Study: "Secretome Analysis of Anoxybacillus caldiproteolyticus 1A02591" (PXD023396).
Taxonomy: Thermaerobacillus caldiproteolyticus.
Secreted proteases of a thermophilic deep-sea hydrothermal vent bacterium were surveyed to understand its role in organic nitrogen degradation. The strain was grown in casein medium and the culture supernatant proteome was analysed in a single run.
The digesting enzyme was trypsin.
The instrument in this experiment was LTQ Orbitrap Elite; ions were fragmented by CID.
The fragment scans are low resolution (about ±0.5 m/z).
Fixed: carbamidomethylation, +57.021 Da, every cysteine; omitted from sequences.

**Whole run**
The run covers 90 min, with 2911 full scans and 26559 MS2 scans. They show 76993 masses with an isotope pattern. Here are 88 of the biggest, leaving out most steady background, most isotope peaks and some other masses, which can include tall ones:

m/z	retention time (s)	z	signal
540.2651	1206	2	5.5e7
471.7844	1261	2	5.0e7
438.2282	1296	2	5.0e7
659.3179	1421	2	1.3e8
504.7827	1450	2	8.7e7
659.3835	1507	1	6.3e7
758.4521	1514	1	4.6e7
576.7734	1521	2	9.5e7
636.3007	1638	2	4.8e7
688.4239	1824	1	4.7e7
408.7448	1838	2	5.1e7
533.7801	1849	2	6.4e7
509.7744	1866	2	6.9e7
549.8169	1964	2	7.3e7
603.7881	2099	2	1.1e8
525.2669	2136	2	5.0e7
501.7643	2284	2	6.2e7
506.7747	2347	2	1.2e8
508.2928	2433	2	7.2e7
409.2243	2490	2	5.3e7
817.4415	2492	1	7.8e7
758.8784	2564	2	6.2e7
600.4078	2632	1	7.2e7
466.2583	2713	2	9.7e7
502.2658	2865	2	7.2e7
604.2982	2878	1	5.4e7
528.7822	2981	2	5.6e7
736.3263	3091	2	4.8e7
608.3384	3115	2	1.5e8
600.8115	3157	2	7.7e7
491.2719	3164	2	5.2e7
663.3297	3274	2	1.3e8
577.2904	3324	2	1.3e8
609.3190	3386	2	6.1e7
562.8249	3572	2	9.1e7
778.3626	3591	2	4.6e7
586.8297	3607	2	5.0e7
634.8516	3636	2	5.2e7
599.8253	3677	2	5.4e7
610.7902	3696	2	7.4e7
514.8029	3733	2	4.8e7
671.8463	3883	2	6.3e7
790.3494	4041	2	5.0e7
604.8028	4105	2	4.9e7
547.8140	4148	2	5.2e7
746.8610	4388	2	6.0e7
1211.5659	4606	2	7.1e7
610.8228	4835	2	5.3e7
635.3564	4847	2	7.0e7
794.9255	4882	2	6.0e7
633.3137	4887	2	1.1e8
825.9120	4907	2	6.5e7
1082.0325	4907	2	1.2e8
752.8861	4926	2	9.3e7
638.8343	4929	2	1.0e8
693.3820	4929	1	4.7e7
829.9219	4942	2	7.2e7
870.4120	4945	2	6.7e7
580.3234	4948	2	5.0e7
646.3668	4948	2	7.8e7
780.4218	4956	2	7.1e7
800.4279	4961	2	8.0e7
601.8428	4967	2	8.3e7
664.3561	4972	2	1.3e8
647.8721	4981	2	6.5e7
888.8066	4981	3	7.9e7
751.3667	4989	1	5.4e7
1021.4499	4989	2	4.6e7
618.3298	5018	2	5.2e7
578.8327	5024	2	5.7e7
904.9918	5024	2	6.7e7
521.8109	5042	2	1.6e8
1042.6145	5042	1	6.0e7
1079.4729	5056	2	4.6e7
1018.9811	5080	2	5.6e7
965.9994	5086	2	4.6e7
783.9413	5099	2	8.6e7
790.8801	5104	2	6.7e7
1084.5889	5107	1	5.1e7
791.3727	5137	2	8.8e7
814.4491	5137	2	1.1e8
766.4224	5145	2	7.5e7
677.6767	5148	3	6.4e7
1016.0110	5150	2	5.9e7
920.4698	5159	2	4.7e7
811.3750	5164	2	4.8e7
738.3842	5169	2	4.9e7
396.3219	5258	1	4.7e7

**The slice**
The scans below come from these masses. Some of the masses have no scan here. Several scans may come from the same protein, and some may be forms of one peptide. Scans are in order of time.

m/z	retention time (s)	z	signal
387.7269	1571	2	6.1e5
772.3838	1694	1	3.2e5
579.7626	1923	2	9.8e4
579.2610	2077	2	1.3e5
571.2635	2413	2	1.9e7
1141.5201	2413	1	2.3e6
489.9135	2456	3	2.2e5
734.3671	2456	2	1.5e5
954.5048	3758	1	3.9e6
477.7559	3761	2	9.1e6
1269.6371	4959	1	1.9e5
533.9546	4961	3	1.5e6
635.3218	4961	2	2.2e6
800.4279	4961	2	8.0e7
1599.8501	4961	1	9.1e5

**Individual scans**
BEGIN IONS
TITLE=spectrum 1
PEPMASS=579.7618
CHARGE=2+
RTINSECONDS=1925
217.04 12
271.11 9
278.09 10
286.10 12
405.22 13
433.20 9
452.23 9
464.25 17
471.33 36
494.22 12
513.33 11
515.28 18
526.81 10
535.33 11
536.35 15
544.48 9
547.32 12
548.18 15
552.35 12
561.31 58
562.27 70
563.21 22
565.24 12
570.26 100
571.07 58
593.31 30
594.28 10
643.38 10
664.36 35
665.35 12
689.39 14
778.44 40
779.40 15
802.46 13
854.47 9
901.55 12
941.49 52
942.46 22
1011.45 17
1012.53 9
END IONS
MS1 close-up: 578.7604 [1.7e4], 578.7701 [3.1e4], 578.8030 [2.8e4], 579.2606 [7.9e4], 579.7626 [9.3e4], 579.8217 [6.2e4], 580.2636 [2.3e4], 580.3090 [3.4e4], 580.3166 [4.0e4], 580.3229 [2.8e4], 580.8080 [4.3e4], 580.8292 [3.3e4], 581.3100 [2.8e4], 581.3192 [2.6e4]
Peak annotations:
217.04,b2
464.25,y4
471.33,y8 2+
494.22,b4
547.32,b5-H2O
548.18,b5-NH3
565.24,b5
570.26,parent-H2O 2+
593.31,y5
594.28,y5 iso1
664.36,y6
665.35,y6 iso1
778.44,y7
779.40,y7 iso1
941.49,y8
942.46,y8 iso1
1011.45,b9
1012.53,b9 iso1
First choice: TDYNAEM(+15.99)VAK via the M+1 peak
Estimated probability: 0.99
Close rivals: none
Protein: M3 family oligoendopeptidase (HNR31_001020, A0A7V9Z563, Thermaerobacillus caldiproteolyticus)

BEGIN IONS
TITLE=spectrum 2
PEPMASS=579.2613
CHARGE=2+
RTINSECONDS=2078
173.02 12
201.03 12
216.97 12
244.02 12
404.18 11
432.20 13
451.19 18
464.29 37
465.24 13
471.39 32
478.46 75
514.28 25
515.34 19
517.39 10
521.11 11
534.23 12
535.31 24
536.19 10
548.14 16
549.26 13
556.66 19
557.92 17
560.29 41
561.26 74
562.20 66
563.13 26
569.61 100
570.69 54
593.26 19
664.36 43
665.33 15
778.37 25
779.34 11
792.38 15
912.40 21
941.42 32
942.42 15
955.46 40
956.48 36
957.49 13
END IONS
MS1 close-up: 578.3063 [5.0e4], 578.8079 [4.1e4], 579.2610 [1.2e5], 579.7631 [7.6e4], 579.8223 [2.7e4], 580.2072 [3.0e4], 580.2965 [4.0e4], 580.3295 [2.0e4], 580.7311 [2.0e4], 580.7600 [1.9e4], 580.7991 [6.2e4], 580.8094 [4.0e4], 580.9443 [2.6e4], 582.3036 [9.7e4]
Peak annotations:
201.03,y2-NH3
216.97,b2
464.29,y4
465.24,y4 iso1
471.39,y8 2+
548.14,b5-NH3
593.26,y5
664.36,y6
665.33,y6 iso1
778.37,y7
779.34,y7 iso1
912.40,a8
941.42,y8
942.42,y8 iso1
First choice: TDYNAEM(+15.99)VAK
Estimated probability: 0.99
Close rivals: none
Protein: M3 family oligoendopeptidase (HNR31_001020, A0A7V9Z563, Thermaerobacillus caldiproteolyticus)

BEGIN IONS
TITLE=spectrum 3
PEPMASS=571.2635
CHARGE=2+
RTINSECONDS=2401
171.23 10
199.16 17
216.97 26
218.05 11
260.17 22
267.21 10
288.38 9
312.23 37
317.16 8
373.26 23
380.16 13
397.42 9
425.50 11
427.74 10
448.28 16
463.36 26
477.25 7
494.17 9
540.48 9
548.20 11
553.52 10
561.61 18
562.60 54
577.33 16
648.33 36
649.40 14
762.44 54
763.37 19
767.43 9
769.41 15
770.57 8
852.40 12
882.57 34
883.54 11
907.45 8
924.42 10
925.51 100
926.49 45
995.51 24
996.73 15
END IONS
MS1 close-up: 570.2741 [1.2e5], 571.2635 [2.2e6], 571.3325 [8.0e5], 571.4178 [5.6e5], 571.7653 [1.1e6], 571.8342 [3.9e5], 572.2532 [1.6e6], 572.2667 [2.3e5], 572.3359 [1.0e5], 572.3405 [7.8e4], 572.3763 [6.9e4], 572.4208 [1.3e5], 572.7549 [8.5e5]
Compared with scan 2, this peptide measures about 16.00 Da lighter. Recurring here: that scan's b2. Shifted by that mass: scan 2's y4 to 448.28, y5 to 577.33, y6 to 648.33, y7 to 762.44, y8 to 925.51.
Peak annotations:
199.16,b2-H2O
216.97,b2
317.16,y3
380.16,b3
448.28,y4
463.36,y8 2+
477.25,b4-NH3
494.17,b4
548.20,b5-NH3
562.60,parent-H2O 2+
577.33,y5
648.33,y6
649.40,y6 iso1
762.44,y7
763.37,y7 iso1
907.45,y8-H2O or b8-NH3
924.42,b8
925.51,y8
926.49,y8 iso1
995.51,b9
First choice: TDYNAEMVAK
Estimated probability: 0.99
Close rivals: none
Protein: M3 family oligoendopeptidase (HNR31_001020, A0A7V9Z563, Thermaerobacillus caldiproteolyticus)

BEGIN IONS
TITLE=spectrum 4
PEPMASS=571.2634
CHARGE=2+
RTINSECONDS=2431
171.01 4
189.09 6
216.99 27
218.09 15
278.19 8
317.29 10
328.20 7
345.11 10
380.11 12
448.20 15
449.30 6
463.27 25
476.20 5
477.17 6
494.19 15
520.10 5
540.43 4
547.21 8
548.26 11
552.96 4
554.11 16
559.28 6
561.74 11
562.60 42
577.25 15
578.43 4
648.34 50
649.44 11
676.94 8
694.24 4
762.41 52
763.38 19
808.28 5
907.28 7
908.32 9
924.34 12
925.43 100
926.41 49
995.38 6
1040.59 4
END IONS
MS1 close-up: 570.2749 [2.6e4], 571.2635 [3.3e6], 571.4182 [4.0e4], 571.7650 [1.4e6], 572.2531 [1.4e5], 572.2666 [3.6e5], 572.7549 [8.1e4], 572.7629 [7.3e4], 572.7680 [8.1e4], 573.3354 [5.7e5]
The same precursor as scan 3. Shared peaks include scan 3's b9, y3, y4, y5, y6, y7, y8 and y8 2+.
Peak annotations:
189.09,a2
216.99,b2
218.09,y2
317.29,y3
380.11,b3
448.20,y4
449.30,y4 iso1
463.27,y8 2+
476.20,b4-H2O
477.17,b4-NH3
494.19,b4
547.21,b5-H2O
548.26,b5-NH3
559.28,y5-H2O
562.60,parent-H2O 2+
577.25,y5
578.43,y5 iso1
648.34,y6
649.44,y6 iso1
694.24,b6
762.41,y7
763.38,y7 iso1
808.28,b7-NH3
907.28,b8-NH3
908.32,y8-NH3
924.34,b8
925.43,y8
926.41,y8 iso1
995.38,b9
First choice: TDYNAEMVAK
Estimated probability: 0.99
Close rivals: none
Protein: M3 family oligoendopeptidase (HNR31_001020, A0A7V9Z563, Thermaerobacillus caldiproteolyticus)

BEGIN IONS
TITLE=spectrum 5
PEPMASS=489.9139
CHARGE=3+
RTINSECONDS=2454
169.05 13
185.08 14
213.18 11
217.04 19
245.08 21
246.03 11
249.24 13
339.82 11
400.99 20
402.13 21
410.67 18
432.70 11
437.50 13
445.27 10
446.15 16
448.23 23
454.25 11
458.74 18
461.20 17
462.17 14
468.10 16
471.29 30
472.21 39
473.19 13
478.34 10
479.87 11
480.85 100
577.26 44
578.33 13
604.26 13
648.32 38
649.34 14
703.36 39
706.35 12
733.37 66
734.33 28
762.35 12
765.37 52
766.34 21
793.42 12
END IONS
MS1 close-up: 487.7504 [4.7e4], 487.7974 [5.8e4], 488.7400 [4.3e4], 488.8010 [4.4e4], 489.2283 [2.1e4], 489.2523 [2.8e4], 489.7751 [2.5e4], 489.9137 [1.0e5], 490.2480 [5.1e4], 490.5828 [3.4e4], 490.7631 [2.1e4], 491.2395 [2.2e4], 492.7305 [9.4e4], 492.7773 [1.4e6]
Relative to scan 3, the neutral mass is about 326.21 Da heavier. Recurring here: scan 3's y4, y5, y6 and y7. Moved by the same mass: scan 3's b3 to 706.35 (b6 here).
Peak annotations:
410.67,b7 2+
446.15,b8 2+
448.23,y4
577.26,y5
578.33,y5 iso1
648.32,y6
706.35,b6
762.35,y7
First choice: LGRTDYNAEMVAK
Estimated probability: 0.90
Close rivals: none
Protein: M3 family oligoendopeptidase (HNR31_001020, A0A7V9Z563, Thermaerobacillus caldiproteolyticus)

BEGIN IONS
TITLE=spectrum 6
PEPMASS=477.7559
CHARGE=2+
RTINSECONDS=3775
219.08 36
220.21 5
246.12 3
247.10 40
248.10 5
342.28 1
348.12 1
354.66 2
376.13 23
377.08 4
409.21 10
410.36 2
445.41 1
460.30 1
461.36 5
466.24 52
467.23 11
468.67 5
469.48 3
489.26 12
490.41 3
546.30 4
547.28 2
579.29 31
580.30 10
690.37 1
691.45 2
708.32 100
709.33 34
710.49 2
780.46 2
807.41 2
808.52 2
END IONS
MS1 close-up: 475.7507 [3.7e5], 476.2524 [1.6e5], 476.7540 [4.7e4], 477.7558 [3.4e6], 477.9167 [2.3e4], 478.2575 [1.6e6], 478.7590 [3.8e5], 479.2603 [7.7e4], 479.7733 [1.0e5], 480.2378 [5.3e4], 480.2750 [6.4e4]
Peak annotations:
219.08,a2
246.12,y2
247.10,b2
348.12,a3
354.66,y6 2+
376.13,b3
377.08,b3 iso1
409.21,y3
410.36,y3 iso1
466.24,y4
467.23,y4 iso1
468.67,parent-H2O 2+
489.26,b4
490.41,b4 iso1
546.30,b5
547.28,b5 iso1
579.29,y5
580.30,y5 iso1
690.37,y6-H2O
708.32,y6
807.41,y7
808.52,y7 iso1
First choice: FVELGYAR
Estimated probability: 0.99
Close rivals: none
Protein: M3 family oligoendopeptidase (HNR31_001020, A0A7V9Z563, Thermaerobacillus caldiproteolyticus)

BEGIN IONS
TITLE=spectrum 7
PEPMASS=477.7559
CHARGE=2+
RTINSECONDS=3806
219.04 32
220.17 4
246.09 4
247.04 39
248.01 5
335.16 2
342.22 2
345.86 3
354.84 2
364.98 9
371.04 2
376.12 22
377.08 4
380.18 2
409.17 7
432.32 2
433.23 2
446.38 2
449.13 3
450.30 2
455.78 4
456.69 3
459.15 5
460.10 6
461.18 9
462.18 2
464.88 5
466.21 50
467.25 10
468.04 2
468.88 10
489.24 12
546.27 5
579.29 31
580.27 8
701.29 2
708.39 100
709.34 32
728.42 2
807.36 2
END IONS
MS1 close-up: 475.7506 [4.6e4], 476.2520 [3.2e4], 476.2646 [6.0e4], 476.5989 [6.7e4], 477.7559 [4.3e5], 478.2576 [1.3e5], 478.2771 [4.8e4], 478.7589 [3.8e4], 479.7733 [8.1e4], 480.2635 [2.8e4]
The same precursor as scan 6. Recurring here: that scan's b4, b5, y2, y3, y4, y5, y6 and y7.
Peak annotations:
219.04,a2
246.09,y2
247.04,b2
376.12,b3
377.08,b3 iso1
409.17,y3
449.13,y4-NH3
461.18,a4
466.21,y4
467.25,y4 iso1
468.88,parent-H2O 2+
489.24,b4
546.27,b5
579.29,y5
580.27,y5 iso1
708.39,y6
807.36,y7
First choice: FVELGYAR
Estimated probability: 0.99
Close rivals: none
Protein: M3 family oligoendopeptidase (HNR31_001020, A0A7V9Z563, Thermaerobacillus caldiproteolyticus)

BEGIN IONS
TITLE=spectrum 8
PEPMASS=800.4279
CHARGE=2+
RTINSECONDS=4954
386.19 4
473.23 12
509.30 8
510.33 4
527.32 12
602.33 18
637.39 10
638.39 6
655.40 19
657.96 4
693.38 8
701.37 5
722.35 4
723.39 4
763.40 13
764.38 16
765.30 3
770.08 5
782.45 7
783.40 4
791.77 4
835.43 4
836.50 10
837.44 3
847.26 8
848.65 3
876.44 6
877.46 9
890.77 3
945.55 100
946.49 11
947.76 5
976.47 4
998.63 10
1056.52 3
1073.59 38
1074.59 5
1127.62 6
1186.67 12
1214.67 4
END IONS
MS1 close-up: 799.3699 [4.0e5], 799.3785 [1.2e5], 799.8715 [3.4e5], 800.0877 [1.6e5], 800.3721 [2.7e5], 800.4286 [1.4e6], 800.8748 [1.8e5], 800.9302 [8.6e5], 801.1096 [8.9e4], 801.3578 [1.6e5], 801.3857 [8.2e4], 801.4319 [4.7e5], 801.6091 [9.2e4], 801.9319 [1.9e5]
Peak annotations:
386.19,y3
473.23,y4
509.30,b5-H2O
527.32,b5
602.33,y5
637.39,b6-H2O
655.40,b6
657.96,y11 2+
693.38,y12 2+
701.37,y6
945.55,y8
946.49,y8 iso1
998.63,b9
1056.52,y9-NH3
1073.59,y9
1074.59,y9 iso1
1127.62,b10
1186.67,y10
1214.67,b11
First choice: TLAQLQPFVESPNR
Estimated probability: 0.99
Close rivals: none
Protein: M3 family oligoendopeptidase (HNR31_001020, A0A7V9Z563, Thermaerobacillus caldiproteolyticus)

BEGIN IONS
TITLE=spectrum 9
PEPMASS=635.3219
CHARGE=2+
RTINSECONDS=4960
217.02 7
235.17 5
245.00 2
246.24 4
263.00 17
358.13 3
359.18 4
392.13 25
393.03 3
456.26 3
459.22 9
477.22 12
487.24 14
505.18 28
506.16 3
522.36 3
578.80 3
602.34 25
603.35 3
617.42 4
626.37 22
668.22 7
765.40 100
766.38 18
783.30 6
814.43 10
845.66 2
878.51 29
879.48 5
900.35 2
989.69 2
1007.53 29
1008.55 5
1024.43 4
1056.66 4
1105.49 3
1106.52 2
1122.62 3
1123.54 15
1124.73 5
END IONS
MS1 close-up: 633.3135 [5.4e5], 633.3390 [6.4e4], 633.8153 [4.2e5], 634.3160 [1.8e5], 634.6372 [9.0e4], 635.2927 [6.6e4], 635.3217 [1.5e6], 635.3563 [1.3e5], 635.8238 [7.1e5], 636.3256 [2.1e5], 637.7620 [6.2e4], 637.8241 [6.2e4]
Peak annotations:
235.17,a2
245.00,b2-H2O
246.24,y2
263.00,b2
359.18,y3
392.13,b3
393.03,b3 iso1
477.22,a4
487.24,b4-H2O or y4
505.18,b4
506.16,b4 iso1
602.34,y5
603.35,y5 iso1
626.37,parent-H2O 2+
668.22,b5
765.40,y6
766.38,y6 iso1
783.30,b6
878.51,y7
879.48,y7 iso1
1007.53,y8
1008.55,y8 iso1
1024.43,b8
1122.62,y9
1123.54,b9
1124.73,b9 iso1
First choice: FDEIYDQLVK
Estimated probability: 0.99
Close rivals: none
Protein: M3 family oligoendopeptidase (HNR31_001020, A0A7V9Z563, Thermaerobacillus caldiproteolyticus)

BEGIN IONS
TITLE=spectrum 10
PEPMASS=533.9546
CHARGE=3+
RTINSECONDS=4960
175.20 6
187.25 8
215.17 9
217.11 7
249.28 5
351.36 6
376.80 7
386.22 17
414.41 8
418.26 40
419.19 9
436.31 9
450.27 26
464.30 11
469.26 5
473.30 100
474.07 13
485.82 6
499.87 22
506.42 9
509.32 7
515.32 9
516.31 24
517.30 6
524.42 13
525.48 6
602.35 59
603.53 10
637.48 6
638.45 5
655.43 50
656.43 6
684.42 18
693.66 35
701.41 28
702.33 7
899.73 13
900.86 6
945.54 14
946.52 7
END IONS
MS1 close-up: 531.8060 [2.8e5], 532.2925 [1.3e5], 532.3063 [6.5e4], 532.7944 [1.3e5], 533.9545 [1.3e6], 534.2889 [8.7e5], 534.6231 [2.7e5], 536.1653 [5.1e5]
The same neutral mass as scan 8, at another charge and at about the same time. Shared peaks include scan 8's b6, y3, y4, y5, y6, y8 and y12 2+.
Peak annotations:
175.20,y1
187.25,a2
215.17,b2
351.36,y6 2+
376.80,b7 2+
386.22,y3
414.41,b4
450.27,b8 2+
464.30,y8-H2O 2+
473.30,y4
499.87,b9 2+
509.32,b5-H2O
602.35,y5
603.53,y5 iso1
637.48,b6-H2O
655.43,b6
684.42,y6-NH3 or y12-H2O 2+
693.66,y12 2+
701.41,y6
702.33,y6 iso1
945.54,y8
946.52,y8 iso1
First choice: TLAQLQPFVESPNR
Estimated probability: 0.99
Close rivals: none
Protein: M3 family oligoendopeptidase (HNR31_001020, A0A7V9Z563, Thermaerobacillus caldiproteolyticus)

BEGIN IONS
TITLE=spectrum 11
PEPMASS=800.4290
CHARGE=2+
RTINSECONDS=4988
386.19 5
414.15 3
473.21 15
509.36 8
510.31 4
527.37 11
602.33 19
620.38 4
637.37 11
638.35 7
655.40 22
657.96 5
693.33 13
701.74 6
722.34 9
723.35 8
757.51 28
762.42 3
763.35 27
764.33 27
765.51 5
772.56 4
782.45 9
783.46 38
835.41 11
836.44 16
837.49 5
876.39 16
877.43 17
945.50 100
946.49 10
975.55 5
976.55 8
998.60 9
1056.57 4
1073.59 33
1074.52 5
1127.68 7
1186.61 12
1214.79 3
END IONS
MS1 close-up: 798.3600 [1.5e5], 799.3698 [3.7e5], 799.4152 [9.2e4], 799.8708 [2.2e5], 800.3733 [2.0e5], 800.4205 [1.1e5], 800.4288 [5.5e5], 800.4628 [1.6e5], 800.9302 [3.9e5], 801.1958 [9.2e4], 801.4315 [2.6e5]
The same neutral mass as scan 10, in a different charge state and at about the same time. Recurring here: that scan's b4, b6, y4, y5, y8 and y12 2+.
Peak annotations:
414.15,b4
473.21,y4
509.36,b5-H2O
527.37,b5
602.33,y5
637.37,b6-H2O
655.40,b6
657.96,y11 2+
693.33,y12 2+
945.50,y8
946.49,y8 iso1
998.60,b9
1056.57,y9-NH3
1073.59,y9
1074.52,y9 iso1
1127.68,b10
1186.61,y10
1214.79,b11
First choice: TLAQLQPFVESPNR
Estimated probability: 0.99
Close rivals: none
Protein: M3 family oligoendopeptidase (HNR31_001020, A0A7V9Z563, Thermaerobacillus caldiproteolyticus)

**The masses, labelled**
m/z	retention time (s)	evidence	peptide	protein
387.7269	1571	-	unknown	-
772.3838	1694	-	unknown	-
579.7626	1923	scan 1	TDYNAEM(+15.99)VAK via the M+1 peak	M3 family oligoendopeptidase (A0A7V9Z563)
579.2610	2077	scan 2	TDYNAEM(+15.99)VAK	M3 family oligoendopeptidase (A0A7V9Z563)
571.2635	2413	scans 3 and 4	TDYNAEMVAK	M3 family oligoendopeptidase (A0A7V9Z563)
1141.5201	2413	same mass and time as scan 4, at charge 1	TDYNAEMVAK	M3 family oligoendopeptidase (A0A7V9Z563)
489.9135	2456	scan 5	LGRTDYNAEMVAK	M3 family oligoendopeptidase (A0A7V9Z563)
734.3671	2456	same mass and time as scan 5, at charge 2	LGRTDYNAEMVAK	M3 family oligoendopeptidase (A0A7V9Z563)
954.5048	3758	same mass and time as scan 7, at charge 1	FVELGYAR	M3 family oligoendopeptidase (A0A7V9Z563)
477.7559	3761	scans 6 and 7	FVELGYAR	M3 family oligoendopeptidase (A0A7V9Z563)
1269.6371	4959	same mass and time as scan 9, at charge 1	FDEIYDQLVK	M3 family oligoendopeptidase (A0A7V9Z563)
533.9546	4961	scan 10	TLAQLQPFVESPNR	M3 family oligoendopeptidase (A0A7V9Z563)
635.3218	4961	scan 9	FDEIYDQLVK	M3 family oligoendopeptidase (A0A7V9Z563)
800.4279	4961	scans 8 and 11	TLAQLQPFVESPNR	M3 family oligoendopeptidase (A0A7V9Z563)
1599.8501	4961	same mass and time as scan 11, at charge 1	TLAQLQPFVESPNR	M3 family oligoendopeptidase (A0A7V9Z563)

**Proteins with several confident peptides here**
- Scans 1, 2, 3, 4, 5, 6, 7, 8, 9, 10 and 11: 5 peptides of M3 family oligoendopeptidase (HNR31_001020, A0A7V9Z563, Thermaerobacillus caldiproteolyticus). These scans cover residues 158-171, 192-201 and 215-235 of its 564 residues.